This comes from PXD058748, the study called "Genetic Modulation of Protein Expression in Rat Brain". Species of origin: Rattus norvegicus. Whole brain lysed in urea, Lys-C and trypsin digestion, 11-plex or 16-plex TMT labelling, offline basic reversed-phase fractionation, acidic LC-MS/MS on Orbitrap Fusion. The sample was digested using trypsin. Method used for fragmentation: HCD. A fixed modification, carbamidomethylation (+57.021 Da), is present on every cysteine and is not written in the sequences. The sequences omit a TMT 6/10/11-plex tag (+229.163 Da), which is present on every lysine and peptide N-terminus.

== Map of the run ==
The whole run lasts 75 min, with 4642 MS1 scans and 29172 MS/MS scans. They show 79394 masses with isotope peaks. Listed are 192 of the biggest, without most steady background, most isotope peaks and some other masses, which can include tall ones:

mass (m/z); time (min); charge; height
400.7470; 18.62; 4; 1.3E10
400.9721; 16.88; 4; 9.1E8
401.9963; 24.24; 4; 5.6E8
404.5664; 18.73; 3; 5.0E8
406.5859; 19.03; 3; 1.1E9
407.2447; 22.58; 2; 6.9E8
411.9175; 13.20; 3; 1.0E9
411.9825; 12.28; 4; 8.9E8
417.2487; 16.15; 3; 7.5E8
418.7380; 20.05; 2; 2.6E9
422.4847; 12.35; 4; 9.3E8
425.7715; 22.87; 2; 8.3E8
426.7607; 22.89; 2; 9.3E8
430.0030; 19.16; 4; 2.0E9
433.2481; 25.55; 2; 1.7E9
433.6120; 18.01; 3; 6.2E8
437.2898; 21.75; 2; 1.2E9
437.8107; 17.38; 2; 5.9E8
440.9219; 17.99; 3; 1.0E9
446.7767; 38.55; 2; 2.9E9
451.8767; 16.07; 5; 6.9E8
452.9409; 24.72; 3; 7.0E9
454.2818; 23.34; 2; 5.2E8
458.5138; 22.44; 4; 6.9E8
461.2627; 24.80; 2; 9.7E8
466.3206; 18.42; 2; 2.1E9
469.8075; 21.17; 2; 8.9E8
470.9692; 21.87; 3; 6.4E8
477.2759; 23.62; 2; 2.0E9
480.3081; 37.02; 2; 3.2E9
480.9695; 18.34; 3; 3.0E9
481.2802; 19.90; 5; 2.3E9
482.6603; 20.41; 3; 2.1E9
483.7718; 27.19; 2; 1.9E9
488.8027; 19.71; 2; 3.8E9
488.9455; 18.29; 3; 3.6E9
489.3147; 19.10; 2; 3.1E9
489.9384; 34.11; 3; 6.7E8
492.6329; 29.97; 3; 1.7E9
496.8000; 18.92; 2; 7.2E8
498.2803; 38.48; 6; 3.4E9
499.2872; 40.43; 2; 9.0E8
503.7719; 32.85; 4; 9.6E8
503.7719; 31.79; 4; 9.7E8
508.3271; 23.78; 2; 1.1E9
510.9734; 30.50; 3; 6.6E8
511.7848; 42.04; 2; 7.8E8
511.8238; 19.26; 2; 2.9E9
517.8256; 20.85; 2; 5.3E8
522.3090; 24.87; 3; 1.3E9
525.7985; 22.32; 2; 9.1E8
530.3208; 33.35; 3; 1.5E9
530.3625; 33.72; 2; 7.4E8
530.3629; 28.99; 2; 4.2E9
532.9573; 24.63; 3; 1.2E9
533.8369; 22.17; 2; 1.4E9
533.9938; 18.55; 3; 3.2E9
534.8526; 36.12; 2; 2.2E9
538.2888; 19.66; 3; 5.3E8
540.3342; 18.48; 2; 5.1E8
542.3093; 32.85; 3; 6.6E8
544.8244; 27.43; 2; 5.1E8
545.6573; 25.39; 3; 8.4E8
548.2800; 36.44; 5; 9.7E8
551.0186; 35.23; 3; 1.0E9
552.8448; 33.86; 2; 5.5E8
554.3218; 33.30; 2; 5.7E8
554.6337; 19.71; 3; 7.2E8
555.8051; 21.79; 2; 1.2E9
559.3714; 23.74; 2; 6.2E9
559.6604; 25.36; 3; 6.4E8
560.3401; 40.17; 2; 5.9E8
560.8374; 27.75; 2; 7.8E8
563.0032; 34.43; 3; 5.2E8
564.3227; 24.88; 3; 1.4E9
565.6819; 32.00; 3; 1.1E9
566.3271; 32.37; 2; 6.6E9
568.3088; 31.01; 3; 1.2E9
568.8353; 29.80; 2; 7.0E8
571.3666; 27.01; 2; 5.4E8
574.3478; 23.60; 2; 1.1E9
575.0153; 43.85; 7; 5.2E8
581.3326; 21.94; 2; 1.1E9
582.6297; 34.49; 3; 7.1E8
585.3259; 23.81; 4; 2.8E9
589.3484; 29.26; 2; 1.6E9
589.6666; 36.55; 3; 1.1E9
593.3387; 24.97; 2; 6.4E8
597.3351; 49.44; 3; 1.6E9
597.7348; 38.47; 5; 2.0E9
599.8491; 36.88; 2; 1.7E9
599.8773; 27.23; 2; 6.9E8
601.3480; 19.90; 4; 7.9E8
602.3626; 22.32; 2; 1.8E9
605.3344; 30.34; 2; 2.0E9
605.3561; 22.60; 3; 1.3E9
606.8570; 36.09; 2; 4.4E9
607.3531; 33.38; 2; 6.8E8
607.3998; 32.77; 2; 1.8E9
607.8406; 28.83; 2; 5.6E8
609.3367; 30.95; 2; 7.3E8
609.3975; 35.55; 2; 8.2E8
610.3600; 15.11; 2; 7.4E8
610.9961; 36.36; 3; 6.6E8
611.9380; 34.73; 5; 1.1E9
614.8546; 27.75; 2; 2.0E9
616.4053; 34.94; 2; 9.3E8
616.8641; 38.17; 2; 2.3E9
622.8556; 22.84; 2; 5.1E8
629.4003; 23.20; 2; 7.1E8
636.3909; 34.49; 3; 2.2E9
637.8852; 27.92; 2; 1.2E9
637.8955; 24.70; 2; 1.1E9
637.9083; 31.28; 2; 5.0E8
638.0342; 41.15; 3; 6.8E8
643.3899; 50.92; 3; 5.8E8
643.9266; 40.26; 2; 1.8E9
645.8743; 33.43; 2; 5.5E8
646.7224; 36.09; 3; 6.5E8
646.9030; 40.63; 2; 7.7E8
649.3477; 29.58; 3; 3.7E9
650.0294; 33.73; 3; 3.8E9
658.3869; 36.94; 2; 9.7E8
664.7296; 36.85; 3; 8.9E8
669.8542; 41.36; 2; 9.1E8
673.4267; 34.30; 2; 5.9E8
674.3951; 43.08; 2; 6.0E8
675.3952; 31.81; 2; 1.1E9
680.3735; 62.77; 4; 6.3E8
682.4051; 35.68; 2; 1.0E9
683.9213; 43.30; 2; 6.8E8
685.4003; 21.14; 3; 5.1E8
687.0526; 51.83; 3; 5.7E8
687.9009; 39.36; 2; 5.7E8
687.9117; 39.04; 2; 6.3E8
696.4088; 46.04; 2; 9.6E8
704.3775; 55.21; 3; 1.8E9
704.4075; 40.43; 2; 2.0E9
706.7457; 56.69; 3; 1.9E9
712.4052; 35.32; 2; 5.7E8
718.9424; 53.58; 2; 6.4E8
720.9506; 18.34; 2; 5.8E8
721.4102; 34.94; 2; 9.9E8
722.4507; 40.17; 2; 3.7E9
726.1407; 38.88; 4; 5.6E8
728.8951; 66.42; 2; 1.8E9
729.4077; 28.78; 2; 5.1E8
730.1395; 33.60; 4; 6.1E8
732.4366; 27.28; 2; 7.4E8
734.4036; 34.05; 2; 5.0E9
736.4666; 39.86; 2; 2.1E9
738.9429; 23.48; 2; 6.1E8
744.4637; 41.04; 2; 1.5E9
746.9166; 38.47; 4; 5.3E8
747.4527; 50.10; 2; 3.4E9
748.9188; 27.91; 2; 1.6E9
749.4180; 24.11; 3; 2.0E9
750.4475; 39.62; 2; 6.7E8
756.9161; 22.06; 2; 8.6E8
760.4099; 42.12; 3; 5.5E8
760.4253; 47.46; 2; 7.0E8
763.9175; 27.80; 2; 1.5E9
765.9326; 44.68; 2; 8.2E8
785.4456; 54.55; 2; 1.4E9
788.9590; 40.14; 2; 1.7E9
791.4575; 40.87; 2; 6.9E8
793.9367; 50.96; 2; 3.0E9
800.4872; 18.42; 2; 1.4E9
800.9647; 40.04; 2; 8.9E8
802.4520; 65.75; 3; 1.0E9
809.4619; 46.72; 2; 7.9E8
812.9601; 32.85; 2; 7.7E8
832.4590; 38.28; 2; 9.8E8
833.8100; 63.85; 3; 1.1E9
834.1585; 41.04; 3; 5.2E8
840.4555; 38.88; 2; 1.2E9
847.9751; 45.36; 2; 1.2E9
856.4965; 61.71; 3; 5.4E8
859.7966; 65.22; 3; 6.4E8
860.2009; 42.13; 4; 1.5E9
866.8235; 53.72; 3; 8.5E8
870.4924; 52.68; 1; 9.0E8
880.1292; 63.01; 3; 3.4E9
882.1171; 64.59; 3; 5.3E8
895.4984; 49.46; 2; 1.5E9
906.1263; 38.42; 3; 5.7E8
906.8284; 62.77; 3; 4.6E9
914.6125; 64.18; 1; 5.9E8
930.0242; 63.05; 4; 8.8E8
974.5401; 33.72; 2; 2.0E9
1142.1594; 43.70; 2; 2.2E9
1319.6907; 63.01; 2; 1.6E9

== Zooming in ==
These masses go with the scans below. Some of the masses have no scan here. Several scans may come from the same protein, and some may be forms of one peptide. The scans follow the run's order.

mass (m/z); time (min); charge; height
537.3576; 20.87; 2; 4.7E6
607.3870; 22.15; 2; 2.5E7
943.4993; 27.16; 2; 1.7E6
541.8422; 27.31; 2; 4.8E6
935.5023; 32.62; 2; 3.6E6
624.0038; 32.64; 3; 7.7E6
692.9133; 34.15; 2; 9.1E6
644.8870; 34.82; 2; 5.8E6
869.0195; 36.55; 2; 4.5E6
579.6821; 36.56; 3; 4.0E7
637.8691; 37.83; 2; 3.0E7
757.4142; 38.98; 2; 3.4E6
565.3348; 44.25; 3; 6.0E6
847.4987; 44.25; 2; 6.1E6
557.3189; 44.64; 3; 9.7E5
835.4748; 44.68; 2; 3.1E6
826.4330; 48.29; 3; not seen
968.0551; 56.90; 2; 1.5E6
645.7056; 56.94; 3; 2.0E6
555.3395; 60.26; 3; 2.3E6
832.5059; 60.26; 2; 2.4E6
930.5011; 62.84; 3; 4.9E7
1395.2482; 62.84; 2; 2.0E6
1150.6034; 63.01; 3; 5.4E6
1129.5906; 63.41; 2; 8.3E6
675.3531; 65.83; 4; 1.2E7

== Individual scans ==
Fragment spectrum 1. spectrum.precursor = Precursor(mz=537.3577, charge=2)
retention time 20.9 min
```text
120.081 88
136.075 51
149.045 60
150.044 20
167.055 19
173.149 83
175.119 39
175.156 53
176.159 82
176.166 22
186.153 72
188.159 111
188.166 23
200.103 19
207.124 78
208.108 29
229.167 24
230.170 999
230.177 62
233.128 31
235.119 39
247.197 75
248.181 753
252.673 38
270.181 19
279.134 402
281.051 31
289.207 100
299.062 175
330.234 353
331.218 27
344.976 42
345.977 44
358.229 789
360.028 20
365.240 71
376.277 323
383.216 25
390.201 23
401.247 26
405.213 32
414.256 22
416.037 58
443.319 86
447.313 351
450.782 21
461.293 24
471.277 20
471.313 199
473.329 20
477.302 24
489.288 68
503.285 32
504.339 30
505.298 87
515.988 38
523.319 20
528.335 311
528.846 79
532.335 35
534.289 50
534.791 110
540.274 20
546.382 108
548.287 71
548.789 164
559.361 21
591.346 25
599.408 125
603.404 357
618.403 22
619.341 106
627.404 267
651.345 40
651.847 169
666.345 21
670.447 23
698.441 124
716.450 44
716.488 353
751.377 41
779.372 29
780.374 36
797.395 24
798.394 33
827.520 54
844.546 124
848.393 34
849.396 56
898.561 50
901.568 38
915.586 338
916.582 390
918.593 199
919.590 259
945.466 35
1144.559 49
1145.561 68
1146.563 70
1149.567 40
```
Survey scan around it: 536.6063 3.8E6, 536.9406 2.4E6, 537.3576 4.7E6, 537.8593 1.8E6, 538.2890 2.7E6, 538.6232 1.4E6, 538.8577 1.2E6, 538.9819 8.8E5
Suggested sequence: no confident match

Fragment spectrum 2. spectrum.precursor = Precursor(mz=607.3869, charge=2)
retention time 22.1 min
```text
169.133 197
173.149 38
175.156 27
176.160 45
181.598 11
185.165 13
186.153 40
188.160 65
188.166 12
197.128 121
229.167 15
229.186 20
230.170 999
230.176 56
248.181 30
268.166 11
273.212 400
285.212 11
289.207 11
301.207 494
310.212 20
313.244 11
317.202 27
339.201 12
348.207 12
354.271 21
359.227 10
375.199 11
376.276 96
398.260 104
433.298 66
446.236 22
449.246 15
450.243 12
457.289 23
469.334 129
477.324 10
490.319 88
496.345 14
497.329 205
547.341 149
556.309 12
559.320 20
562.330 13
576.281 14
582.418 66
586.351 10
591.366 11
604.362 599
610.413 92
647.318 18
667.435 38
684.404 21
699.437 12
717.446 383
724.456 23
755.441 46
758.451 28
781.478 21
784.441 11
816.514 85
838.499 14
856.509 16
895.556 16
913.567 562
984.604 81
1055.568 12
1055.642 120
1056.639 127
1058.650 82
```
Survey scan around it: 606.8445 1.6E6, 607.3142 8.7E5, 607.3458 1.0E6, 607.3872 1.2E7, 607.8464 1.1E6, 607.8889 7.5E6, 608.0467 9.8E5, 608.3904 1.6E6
Suggested sequence: APVIGGGGK
Confidence in the match: very high, 99%
Source protein: Centrosomal protein of 76 kDa (Cep76, A6IXV7)
Fragment assignments:
169.133  int. PV-CO
197.128  int. PV
230.170  intact tag
273.212  a1+
301.207  b1+
310.212  int. PVI
359.227  y6++
376.276  y1+
398.260  b2+
433.298  y2+
457.289  y8++
469.334  a3+
490.319  y3+
497.329  b3+
547.341  y4+
582.418  a4+
604.362  y5+
610.413  b4+
667.435  b5+
717.446  y6+
724.456  b6+
781.478  b7+
816.514  y7+
838.499  b8+
913.567  y8+

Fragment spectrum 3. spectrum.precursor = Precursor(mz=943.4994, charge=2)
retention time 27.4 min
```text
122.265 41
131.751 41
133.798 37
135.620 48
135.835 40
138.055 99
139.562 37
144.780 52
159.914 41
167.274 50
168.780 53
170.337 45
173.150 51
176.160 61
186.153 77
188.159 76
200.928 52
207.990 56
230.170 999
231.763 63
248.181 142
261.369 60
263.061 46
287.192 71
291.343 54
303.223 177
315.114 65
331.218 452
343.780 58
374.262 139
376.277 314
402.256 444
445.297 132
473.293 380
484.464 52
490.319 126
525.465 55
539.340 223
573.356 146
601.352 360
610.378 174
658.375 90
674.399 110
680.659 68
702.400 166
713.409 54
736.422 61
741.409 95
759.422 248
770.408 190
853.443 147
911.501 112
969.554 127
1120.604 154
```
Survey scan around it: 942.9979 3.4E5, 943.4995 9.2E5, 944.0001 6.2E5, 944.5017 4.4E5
Suggested sequence: TAAQTGPLM[+15.9949]CAYK
Confidence in the match: very high, 99%
Source protein: Membrane-associated phosphatidylinositol transfer protein 1 (Pitpnm1, Q5U2N3)
Fragment assignments:
230.170  intact tag
303.223  a1+
331.218  b1+
374.262  a2+
376.277  y1+
402.256  b2+
445.297  a3+
473.293  b3+
539.340  y2+
573.356  a4+
601.352  b4+
610.378  y3+
674.399  a5+
702.400  b5+
741.409  b6-H2O+
759.422  b6+
770.408  y4+
853.443  y5-CH4SO+
911.501  precursor-CH4SO++
969.554  b8+
1120.604  y8-CH4SO+

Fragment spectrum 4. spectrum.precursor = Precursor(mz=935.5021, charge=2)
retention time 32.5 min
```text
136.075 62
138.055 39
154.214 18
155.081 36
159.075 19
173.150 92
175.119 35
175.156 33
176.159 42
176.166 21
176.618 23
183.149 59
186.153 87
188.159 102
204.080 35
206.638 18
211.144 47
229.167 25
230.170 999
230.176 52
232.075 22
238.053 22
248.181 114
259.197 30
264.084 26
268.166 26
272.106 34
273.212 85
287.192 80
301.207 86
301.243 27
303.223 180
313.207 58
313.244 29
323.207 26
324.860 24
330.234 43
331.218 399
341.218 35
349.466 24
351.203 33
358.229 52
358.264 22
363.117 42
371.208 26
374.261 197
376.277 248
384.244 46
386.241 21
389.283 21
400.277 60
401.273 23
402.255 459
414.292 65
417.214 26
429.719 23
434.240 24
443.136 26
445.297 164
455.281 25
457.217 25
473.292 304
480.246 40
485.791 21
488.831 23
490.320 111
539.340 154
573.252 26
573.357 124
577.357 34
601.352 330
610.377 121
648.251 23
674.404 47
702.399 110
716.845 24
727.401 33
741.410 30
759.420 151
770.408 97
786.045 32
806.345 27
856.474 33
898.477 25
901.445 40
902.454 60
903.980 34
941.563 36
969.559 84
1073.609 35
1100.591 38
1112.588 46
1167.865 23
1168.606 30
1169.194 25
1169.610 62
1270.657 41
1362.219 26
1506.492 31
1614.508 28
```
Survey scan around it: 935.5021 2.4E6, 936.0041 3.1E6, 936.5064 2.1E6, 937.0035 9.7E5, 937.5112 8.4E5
Compared with scan 3, this peptide measures about 15.99 Da lighter. The peaks in common include that scan's b4+, b5+, b6+, b8+, y1+, y2+, y3+ and y4+.
Suggested sequence: TAAQTGPLMCAYK
Confidence in the match: very high, 99%
Source protein: Membrane-associated phosphatidylinositol transfer protein 1 (Pitpnm1, Q5U2N3)
Fragment assignments:
136.075  imm Y
155.081  int. GP
159.075  int. TG
183.149  int. PL-CO
204.080  int. CA-CO
211.144  int. PL
230.170  intact tag
232.075  int. CA
268.166  int. GPL
303.223  a1+
331.218  b1+
358.264  y1-H2O+
363.117  int. MCA
374.261  a2+
376.277  y1+
384.244  b2-H2O+
402.255  b2+
445.297  a3+
455.281  b3-H2O+
473.292  b3+
539.340  y2+
573.252  int. PLMCA
573.357  a4+
601.352  b4+
610.377  y3+
674.404  a5+
702.399  b5+
741.410  b6-H2O+
759.420  b6+
770.408  y4+
856.474  b7+
901.445  y5+
941.563  a8+
969.559  b8+
1100.591  b9+
1168.606  y8+

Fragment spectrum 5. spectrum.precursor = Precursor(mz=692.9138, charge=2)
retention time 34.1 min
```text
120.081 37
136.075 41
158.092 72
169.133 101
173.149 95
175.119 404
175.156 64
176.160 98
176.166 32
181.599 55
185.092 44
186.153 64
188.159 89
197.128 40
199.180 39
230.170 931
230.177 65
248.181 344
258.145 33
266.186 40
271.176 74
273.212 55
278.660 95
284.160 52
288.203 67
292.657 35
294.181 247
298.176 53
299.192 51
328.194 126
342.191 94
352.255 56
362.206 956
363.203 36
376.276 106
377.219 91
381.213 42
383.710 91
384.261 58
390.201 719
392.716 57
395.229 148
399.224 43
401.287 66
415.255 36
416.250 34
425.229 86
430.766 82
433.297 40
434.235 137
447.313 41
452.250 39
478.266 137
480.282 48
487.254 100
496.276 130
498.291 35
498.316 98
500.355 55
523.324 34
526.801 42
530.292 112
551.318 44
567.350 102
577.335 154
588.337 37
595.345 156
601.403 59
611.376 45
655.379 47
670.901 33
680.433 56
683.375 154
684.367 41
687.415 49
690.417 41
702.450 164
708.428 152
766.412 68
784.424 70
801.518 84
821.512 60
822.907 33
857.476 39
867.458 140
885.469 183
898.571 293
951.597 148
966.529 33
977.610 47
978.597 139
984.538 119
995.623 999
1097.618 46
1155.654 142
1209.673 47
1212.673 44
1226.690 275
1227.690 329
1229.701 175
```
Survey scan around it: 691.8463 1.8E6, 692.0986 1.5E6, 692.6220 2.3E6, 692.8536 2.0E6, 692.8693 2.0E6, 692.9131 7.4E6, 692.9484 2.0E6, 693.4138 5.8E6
Suggested sequence: CPPVTTVLIR
Confidence in the match: very high, 99%
Source protein: Amyloid-beta A4 precursor protein-binding family A member 1 (Apba1, O35430)
Fragment assignments:
158.092  y1-NH3+
169.133  int. PV-CO
175.119  y1+
197.128  int. PV
230.170  intact tag
271.176  y2-NH3+
288.203  y2+
294.181  int. PPV
298.176  int. PVT
362.206  a1+
384.261  y3-NH3+
390.201  b1+
395.229  int. PPVT
399.224  int. PVTT
401.287  y3+
415.255  int. TTVL
487.254  b2+
496.276  int. PPVTT
498.291  int. PVTTV
498.316  y9++
500.355  y4+
595.345  int. PPVTTV
601.403  y5+
611.376  int. PVTTVL
655.379  a4+
683.375  b4+
702.450  y6+
766.412  b5-H2O+
784.424  b5+
801.518  y7+
857.476  a6+
867.458  b6-H2O+
885.469  b6+
898.571  y8+
966.529  b7-H2O+
977.610  y9-H2O+
978.597  y9-NH3+
984.538  b7+
995.623  y9+
1097.618  b8+

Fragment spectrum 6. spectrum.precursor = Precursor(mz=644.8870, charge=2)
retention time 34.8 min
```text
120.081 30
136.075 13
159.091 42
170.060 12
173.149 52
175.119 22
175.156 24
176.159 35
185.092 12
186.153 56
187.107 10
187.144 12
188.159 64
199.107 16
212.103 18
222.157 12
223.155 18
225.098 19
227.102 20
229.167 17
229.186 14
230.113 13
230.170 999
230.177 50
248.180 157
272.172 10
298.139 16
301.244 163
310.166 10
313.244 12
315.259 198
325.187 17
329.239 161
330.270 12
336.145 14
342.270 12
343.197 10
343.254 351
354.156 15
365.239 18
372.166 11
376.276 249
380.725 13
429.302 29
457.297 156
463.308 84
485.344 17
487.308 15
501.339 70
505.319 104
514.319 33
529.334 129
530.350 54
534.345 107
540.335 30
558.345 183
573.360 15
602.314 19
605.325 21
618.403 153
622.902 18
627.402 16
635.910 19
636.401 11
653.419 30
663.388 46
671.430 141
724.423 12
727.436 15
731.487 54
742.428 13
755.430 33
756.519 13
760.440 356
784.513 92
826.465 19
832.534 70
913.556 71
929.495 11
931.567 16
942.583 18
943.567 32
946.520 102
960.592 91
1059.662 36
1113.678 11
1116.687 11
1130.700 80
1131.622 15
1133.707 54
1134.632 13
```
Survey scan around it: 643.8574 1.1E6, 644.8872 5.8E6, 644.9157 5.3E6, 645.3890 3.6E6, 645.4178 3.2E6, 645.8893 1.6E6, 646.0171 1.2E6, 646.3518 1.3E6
Suggested sequence: LWPEASK
Confidence in the match: very high, 99%
Source protein: Sacsin (Sacs, D4A1D3)
Fragment assignments:
159.091  imm W
230.170  intact tag
298.139  int. PEA
315.259  a1+
343.254  b1+
376.276  y1+
380.725  y5++
463.308  y2+
501.339  a2+
529.334  b2+
534.345  y3+
663.388  y4+
727.436  a4+
742.428  y5-H2O+
755.430  b4+
760.440  y5+
826.465  b5+
929.495  y6-NH3+
946.520  y6+
Further peaks fit a co-eluting peptide: VQTILEK (2+), giving b2+ 457.297, y2+ 505.319, b3+ 558.345, y3+ 618.403, b4+ 671.430, y4+ 731.487, b5+ 784.513, y5+ 832.534, b6+ 913.556, y6+ 960.592

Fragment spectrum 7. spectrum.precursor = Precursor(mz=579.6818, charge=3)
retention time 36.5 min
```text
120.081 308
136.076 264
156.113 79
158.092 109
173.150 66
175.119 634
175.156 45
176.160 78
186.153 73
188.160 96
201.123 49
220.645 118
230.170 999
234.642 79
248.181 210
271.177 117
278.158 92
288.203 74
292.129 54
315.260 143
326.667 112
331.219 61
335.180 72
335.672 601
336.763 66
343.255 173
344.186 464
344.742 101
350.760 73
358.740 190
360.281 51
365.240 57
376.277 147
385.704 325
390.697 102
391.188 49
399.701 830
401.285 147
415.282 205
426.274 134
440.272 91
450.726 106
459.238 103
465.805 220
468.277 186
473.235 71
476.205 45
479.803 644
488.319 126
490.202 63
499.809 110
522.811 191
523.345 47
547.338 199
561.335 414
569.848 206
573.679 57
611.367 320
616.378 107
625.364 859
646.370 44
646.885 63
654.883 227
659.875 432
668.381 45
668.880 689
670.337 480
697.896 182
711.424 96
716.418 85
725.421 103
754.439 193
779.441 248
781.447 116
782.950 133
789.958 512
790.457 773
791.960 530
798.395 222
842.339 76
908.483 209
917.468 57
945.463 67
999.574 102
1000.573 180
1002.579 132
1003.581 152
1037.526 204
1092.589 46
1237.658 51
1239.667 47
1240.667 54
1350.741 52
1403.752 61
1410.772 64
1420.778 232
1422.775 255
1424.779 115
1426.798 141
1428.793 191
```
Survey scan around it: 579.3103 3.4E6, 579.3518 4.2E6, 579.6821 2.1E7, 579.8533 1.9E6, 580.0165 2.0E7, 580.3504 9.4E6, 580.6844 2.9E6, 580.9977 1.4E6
Suggested sequence: LKEEYQSLIR
Confidence in the match: very high, 99%
Source protein: Ubiquitin-fold modifier-conjugating enzyme 1 (Ufc1, Q6BBI8)
Fragment assignments:
136.076  imm Y
158.092  y1-NH3+
175.119  y1+
230.170  intact tag
271.177  y2-NH3+
288.203  y2+
315.260  a1+
343.255  b1+
350.760  b2++
401.285  y3+
415.282  b3++
479.803  b4++
488.319  y4+
561.335  b5++
573.679  precursor-H2O+++
616.378  y5+
625.364  b6++
659.875  b7-H2O++
668.880  b7++
697.896  y9++
716.418  b8-H2O++
725.421  b8++
779.441  y6+
908.483  y7+
1037.526  y8+

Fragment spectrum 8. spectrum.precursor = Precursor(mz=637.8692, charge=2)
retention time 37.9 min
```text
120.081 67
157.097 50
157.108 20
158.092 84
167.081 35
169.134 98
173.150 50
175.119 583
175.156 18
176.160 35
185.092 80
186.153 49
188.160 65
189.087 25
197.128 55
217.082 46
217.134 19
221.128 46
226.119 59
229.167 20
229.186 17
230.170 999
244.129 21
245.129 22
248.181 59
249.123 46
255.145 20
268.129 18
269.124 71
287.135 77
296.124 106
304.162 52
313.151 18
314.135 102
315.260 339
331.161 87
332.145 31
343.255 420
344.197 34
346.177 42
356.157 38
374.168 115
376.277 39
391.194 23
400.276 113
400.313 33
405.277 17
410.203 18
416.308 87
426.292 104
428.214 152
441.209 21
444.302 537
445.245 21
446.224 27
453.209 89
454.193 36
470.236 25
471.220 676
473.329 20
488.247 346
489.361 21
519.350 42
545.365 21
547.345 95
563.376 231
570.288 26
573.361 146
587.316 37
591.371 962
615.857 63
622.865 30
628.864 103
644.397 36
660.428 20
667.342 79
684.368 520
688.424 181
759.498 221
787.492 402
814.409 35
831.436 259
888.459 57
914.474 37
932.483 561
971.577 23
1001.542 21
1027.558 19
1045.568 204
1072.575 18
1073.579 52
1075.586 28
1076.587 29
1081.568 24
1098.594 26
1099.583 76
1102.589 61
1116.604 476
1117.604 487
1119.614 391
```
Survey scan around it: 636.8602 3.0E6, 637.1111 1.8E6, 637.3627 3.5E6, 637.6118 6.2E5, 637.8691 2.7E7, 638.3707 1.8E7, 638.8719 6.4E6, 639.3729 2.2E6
Suggested sequence: LTFPVPSER
Confidence in the match: very high, 99%
Source protein: Membrane-associated phosphatidylinositol transfer protein 1 (Pitpnm1, Q5U2N3)
Fragment assignments:
120.081  imm F
157.097  int. PS-CO
157.108  y1-H2O+
158.092  y1-NH3+
167.081  int. PS-H2O
169.134  int. PV-CO
175.119  y1+
185.092  int. PS
189.087  int. SE-CO
197.128  int. PV
217.082  int. SE
217.134  int. FP-CO
221.128  int. TF-CO
230.170  intact tag
245.129  int. FP
249.123  int. TF
287.135  y2-NH3+
296.124  int. PSE-H2O
304.162  y2+
314.135  int. PSE
315.260  a1+
343.255  b1+
344.197  int. FPV
346.177  int. TFP
374.168  y3-NH3+
391.194  y3+
416.308  a2+
426.292  b2-H2O+
444.302  b2+
445.245  int. TFPV
470.236  y4-H2O+
471.220  y4-NH3+
488.247  y4+
563.376  a3+
570.288  y5-NH3+
573.361  b3-H2O+
587.316  y5+
591.371  b3+
628.864  precursor-H2O++
660.428  a4+
667.342  y6-NH3+
684.368  y6+
688.424  b4+
759.498  a5+
787.492  b5+
814.409  y7-NH3+
831.436  y7+
914.474  y8-H2O+
932.483  y8+
971.577  b7+

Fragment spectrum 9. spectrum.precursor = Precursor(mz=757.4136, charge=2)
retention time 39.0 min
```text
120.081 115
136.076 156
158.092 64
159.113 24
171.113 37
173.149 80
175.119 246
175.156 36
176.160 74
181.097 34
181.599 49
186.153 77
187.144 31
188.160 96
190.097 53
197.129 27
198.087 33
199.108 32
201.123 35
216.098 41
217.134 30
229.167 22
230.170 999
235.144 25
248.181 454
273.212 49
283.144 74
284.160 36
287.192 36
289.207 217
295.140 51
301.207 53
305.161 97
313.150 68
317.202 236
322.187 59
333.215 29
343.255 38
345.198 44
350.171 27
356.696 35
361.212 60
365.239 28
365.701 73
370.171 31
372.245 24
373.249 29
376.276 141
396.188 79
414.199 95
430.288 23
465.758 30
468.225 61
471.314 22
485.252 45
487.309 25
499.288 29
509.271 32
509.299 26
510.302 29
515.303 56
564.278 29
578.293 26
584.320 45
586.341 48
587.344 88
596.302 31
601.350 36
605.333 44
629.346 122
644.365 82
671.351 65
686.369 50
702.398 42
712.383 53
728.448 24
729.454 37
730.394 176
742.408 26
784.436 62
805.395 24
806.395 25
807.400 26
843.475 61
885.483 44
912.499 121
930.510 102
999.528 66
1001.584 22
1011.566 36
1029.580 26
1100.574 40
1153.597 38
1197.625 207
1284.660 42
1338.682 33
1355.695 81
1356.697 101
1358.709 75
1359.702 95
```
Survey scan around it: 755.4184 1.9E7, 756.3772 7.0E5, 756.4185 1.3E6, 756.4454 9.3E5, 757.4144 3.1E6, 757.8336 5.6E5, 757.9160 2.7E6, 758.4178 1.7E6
Suggested sequence: SPTNTISVYFR
Confidence in the match: very high, 99%
Source protein: Seizure 6-like protein (Sez6l, D4AD89)
Fragment assignments:
120.081  imm F
136.076  imm Y
158.092  y1-NH3+
175.119  y1+
230.170  intact tag
289.207  a1+
295.140  int. PTN-H2O
305.161  y2-NH3+
313.150  int. PTN
317.202  b1+
322.187  y2+
350.171  int. SVY
414.199  int. PTNT
468.225  y3-NH3+
485.252  y3+
487.309  a3+
515.303  b3+
584.320  y4+
601.350  a4+
629.346  b4+
671.351  y5+
702.398  a5+
712.383  b5-H2O+
730.394  b5+
784.436  y6+
843.475  b6+
885.483  y7+
912.499  b7-H2O+
930.510  b7+
999.528  y8+
1001.584  a8+
1011.566  b8-H2O+
1029.580  b8+
1100.574  y9+
1197.625  y10+

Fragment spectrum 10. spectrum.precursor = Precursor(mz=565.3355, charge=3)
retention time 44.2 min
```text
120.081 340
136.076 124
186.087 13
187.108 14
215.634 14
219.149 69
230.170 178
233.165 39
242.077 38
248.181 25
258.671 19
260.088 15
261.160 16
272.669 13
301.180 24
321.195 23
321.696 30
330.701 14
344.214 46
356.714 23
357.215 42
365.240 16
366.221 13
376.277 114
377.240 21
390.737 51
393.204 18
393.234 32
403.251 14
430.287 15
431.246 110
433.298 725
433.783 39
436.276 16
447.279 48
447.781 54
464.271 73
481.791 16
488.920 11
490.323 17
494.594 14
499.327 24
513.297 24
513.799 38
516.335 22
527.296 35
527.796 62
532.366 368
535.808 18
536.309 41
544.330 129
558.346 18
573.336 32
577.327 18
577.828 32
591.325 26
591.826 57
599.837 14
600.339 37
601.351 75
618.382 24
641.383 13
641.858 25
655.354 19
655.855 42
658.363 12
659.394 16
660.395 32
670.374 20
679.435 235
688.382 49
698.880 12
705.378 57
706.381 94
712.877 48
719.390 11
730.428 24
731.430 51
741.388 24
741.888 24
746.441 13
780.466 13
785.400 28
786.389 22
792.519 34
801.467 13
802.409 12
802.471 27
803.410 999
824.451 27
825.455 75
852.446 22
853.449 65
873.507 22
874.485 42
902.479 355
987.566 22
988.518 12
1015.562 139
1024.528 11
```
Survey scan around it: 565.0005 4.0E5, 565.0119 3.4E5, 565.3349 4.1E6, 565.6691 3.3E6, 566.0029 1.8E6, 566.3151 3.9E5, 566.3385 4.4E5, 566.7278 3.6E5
Suggested sequence: NSLGSDVLFVGK
Confidence in the match: very high, 99%
Source protein: 5'-3' exoribonuclease (Xrn2, A6K799)
Fragment assignments:
120.081  imm F
230.170  intact tag
233.165  int. LF-CO
242.077  int. GSD-H2O
260.088  int. GSD
261.160  int. LF
344.214  b1+
376.277  y1+
403.251  a2+
431.246  b2+
433.298  y2+
516.335  a3+
532.366  y3+
544.330  b3+
601.351  b4+
670.374  b5-H2O+
679.435  y4+
688.382  b5+
785.400  b6-H2O+
786.389  b6-NH3+
792.519  y5+
803.410  b6+
874.485  a7+
902.479  b7+
987.566  a8+
1015.562  b8+

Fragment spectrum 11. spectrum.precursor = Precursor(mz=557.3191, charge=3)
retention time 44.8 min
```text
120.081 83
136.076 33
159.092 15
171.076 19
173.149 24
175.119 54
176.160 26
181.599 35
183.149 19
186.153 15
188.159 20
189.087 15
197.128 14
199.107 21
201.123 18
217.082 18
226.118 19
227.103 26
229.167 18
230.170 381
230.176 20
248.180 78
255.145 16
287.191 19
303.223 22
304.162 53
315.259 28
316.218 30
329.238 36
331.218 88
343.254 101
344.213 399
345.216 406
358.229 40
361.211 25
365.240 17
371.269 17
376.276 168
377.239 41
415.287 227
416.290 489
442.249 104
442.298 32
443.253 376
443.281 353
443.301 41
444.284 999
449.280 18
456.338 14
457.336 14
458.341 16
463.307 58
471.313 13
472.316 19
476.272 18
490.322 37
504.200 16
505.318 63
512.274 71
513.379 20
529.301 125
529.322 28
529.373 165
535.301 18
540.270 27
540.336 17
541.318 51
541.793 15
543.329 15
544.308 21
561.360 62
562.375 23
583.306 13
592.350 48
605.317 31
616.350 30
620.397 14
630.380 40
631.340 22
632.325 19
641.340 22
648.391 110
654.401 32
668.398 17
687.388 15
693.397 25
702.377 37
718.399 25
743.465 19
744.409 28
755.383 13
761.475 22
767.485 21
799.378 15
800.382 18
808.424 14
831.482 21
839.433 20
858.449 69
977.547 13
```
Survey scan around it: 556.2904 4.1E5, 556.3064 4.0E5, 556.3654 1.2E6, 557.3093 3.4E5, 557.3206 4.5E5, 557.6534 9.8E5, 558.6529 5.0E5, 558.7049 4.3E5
Suggested sequence: FLASLTDTSEK
Confidence in the match: high, 90%
Source protein: Sacsin (Sacs, D4A1D3)
Fragment assignments:
120.081  imm F
230.170  intact tag
376.276  y1+
377.239  b1+
472.316  b2-H2O+
490.322  b2+
505.318  y2+
561.360  b3+
592.350  y3+
620.397  a4+
630.380  b4-H2O+
648.391  b4+
693.397  y4+
743.465  b5-H2O+
761.475  b5+
808.424  y5+
977.547  b7+

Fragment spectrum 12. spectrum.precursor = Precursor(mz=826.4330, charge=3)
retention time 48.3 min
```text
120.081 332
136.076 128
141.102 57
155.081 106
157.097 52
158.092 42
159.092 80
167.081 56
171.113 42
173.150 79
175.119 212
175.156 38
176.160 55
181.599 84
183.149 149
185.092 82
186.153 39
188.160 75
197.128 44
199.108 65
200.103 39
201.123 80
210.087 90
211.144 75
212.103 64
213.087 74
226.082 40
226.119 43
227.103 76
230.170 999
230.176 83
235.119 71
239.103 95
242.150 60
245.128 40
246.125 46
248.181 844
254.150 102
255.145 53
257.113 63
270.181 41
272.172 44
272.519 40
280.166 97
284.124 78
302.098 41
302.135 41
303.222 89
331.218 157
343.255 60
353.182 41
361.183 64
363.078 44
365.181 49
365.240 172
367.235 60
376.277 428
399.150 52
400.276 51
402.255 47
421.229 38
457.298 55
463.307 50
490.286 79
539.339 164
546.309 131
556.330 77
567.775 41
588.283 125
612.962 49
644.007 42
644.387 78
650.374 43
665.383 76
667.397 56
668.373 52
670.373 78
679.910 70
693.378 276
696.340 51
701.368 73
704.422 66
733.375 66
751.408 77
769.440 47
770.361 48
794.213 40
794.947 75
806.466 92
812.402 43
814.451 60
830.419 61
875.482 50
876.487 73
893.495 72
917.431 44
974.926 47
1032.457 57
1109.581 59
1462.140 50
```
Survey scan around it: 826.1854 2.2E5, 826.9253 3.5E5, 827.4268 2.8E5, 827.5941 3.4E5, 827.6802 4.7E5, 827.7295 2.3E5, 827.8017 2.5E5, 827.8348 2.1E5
Suggested sequence: TASGFISPLSAECM[+15.9949]LQYK
Confidence in the match: high, 95%
Source protein: Protein phosphatase 1 regulatory subunit 21 (Ppp1r21, F1LYZ8)
Fragment assignments:
120.081  imm F
136.076  imm Y
230.170  intact tag
303.222  a1+
331.218  b1+
376.277  y1+
402.255  b2+
539.339  y2+
546.309  b4+
650.374  y3-NH3+
665.383  a5+
667.397  y3+
693.378  b5+
806.466  b6+
875.482  b7-H2O+
893.495  b7+

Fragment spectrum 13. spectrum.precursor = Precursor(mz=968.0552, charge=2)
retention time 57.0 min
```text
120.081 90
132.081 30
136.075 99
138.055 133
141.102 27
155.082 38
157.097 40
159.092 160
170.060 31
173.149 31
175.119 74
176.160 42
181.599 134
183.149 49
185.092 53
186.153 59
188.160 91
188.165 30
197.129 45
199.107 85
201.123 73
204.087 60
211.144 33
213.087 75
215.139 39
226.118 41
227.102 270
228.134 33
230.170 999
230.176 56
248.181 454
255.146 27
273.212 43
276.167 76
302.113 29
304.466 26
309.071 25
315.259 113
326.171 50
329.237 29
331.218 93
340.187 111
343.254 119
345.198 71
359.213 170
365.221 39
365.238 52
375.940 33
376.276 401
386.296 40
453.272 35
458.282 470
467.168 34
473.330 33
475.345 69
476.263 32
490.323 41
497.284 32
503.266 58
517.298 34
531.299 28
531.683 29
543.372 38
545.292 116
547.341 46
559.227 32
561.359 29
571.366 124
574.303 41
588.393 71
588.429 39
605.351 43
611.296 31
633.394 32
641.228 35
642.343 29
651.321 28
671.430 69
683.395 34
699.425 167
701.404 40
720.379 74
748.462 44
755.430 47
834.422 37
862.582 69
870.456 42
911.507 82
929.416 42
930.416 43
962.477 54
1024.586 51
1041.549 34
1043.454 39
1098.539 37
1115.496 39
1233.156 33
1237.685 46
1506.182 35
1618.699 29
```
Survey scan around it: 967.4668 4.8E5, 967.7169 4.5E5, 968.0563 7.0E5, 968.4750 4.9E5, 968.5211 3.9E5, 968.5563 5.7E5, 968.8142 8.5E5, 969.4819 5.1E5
Suggested sequence: LDLQPDLYCLVK
Confidence in the match: very high, 99%
Source protein: Sacsin (Sacs, D4A1D3)
Fragment assignments:
136.075  imm Y
230.170  intact tag
315.259  a1+
326.171  int. PDL
343.254  b1+
376.276  y1+
458.282  b2+
475.345  y2+
543.372  a3+
571.366  b3+
588.429  y3+
671.430  a4+
699.425  b4+
748.462  y4+
911.507  b6+
1024.586  b7+

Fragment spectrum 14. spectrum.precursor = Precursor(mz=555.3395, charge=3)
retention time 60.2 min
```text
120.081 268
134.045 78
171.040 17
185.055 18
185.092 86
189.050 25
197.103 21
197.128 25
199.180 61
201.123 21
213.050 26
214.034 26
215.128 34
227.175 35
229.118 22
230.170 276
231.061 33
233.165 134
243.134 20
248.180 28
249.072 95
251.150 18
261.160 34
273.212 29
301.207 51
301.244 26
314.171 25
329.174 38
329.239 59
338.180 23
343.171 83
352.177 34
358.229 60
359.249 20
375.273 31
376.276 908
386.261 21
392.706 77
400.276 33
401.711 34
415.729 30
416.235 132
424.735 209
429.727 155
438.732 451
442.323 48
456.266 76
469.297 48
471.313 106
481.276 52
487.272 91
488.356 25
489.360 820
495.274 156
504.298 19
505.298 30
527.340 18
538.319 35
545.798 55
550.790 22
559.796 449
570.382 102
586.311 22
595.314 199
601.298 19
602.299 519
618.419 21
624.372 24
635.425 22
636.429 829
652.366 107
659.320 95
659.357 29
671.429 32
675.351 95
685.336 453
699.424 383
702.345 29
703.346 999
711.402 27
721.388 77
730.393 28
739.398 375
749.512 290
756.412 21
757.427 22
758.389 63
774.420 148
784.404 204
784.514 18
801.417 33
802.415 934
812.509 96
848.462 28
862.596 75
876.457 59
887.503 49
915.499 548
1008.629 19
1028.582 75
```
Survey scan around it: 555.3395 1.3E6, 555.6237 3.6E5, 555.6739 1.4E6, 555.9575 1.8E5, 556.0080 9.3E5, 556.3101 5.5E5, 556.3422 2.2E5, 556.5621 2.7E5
Suggested sequence: ADADTVLLFLK
Confidence in the match: very high, 99%
Source protein: Sacsin (Sacs, D4A1D3)
Fragment assignments:
120.081  imm F
199.180  int. LL-CO
201.123  int. TV
227.175  int. LL
230.170  intact tag
233.165  int. LF-CO
261.160  int. LF
273.212  a1+
301.207  b1+
359.249  y1-NH3+
376.276  y1+
416.235  b2+
487.272  b3+
489.360  y2+
602.299  b4+
618.419  y3-H2O+
636.429  y3+
675.351  a5+
685.336  b5-H2O+
703.346  b5+
749.512  y4+
774.420  a6+
784.404  b6-H2O+
802.415  b6+
862.596  y5+
887.503  a7+
915.499  b7+
1028.582  b8+

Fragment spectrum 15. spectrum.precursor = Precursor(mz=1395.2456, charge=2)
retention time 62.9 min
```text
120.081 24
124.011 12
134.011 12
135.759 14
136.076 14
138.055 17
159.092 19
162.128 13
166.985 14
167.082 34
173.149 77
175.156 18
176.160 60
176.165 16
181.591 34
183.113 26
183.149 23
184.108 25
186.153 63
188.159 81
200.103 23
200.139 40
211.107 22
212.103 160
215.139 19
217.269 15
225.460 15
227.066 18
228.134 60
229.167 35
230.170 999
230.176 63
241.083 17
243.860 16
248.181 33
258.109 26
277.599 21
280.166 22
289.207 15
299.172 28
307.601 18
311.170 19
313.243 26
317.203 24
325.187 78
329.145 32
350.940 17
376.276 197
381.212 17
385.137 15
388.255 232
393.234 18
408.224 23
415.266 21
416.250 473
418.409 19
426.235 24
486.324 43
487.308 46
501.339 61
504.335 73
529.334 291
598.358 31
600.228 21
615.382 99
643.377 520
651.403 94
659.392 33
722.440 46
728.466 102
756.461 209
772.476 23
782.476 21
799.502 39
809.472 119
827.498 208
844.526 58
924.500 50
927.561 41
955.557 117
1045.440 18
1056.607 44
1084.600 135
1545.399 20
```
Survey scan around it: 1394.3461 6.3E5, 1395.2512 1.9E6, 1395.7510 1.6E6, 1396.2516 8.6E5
Suggested sequence: WLNLAQELPNITNEDSAFQK
Confidence in the match: very high, 99%
Source protein: Regulator of microtubule dynamics protein 3 (Rmdn3, Q66H15)
Fragment assignments:
120.081  imm F
159.092  imm W
184.108  int. PN-CO
200.103  int. AQ
200.139  int. LN-CO
212.103  int. PN
215.139  int. IT
228.134  int. LN
230.170  intact tag
258.109  int. QE
299.172  int. NLA
325.187  int. LPN
329.145  int. AQE
376.276  y1+
388.255  a1+
416.250  b1+
426.235  int. PNIT
486.324  y2-H2O+
487.308  y2-NH3+
501.339  a2+
504.335  y2+
529.334  b2+
615.382  a3+
643.377  b3+
651.403  y3+
722.440  y4+
728.466  a4+
756.461  b4+
799.502  a5+
809.472  y5+
827.498  b5+
924.500  y6+
927.561  a6+
955.557  b6+
1056.607  a7+
1084.600  b7+

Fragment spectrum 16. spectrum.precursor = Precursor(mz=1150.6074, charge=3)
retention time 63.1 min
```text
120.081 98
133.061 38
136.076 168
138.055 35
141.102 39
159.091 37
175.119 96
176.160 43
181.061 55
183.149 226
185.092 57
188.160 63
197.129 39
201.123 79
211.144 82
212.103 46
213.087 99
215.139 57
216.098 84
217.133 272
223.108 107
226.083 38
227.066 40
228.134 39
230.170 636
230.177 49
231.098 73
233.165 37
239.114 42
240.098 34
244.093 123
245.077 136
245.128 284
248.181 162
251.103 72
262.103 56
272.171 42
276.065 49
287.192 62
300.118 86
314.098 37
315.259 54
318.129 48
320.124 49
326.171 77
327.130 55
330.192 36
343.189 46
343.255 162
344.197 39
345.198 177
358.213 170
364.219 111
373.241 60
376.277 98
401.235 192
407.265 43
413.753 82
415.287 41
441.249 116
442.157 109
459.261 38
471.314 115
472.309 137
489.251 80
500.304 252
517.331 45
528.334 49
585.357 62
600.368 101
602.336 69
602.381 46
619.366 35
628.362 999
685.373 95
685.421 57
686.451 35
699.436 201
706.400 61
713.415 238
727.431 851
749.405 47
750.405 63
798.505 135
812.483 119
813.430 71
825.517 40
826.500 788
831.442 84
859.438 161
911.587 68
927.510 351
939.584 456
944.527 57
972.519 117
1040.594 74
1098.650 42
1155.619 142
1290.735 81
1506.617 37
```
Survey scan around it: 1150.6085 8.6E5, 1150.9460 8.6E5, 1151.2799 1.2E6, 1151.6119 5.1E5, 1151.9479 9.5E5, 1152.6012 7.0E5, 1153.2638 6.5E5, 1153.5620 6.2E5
Suggested sequence: IQGGQVDIDCLSMDTALIFTENIGKPR
Confidence in the match: high, 90%
Source protein: Reelin (Reln, P58751)
Fragment assignments:
120.081  imm F
175.119  y1+
230.170  intact tag
272.171  y2+
315.259  a1+
343.255  b1+
471.314  b2+
528.334  b3+
585.357  b4+
685.421  a5+
686.451  y4+
713.415  b5+
812.483  b6+
927.510  b7+
1040.594  b8+
1155.619  b9+
1290.735  y9+

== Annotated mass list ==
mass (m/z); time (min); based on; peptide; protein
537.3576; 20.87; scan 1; no label; -
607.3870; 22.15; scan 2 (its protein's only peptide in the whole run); APVIGGGGK; Cep76 (rests on one peptide)
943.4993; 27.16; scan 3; TAAQTGPLM[+15.9949]CAYK; Pitpnm1
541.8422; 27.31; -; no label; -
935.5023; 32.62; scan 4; TAAQTGPLMCAYK; Pitpnm1
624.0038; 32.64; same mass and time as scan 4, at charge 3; TAAQTGPLMCAYK; Pitpnm1
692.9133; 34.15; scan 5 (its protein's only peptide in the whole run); CPPVTTVLIR; Apba1 (rests on one peptide)
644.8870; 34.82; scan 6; LWPEASK; Sacs
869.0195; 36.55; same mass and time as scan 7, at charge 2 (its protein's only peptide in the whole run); LKEEYQSLIR; Ufc1 (rests on one peptide)
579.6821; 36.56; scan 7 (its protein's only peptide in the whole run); LKEEYQSLIR; Ufc1 (rests on one peptide)
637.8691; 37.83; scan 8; LTFPVPSER; Pitpnm1
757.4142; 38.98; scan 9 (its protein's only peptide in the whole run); SPTNTISVYFR; Sez6l (rests on one peptide)
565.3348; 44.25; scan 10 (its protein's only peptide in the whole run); NSLGSDVLFVGK; Xrn2 (rests on one peptide)
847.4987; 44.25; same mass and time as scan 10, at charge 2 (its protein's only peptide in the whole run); NSLGSDVLFVGK; Xrn2 (rests on one peptide)
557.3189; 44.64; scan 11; FLASLTDTSEK; Sacs
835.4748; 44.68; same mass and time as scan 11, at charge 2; FLASLTDTSEK; Sacs
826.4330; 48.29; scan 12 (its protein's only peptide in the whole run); TASGFISPLSAECM[+15.9949]LQYK; Ppp1r21 (rests on one peptide)
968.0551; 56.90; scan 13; LDLQPDLYCLVK; Sacs
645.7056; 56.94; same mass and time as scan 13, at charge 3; LDLQPDLYCLVK; Sacs
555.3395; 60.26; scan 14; ADADTVLLFLK; Sacs
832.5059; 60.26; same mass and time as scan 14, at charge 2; ADADTVLLFLK; Sacs
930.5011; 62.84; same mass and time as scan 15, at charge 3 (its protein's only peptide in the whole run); WLNLAQELPNITNEDSAFQK; Rmdn3 (rests on one peptide)
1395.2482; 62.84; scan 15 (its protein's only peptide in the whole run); WLNLAQELPNITNEDSAFQK; Rmdn3 (rests on one peptide)
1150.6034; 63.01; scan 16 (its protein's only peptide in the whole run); IQGGQVDIDCLSMDTALIFTENIGKPR; Reln (rests on one peptide)
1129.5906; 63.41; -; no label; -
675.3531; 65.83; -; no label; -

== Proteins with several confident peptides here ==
- Scans 3, 4 and 8: 2 peptides of Membrane-associated phosphatidylinositol transfer protein 1 (Pitpnm1, Q5U2N3). These scans cover residues 179-191 and 979-987 of its 1242 residues.
- Scans 6, 11, 13 and 14: 4 peptides of Sacsin (Sacs, D4A1D3). These scans cover residues 300-310, 532-538, 916-926 and 2978-2989 of its 4590 residues.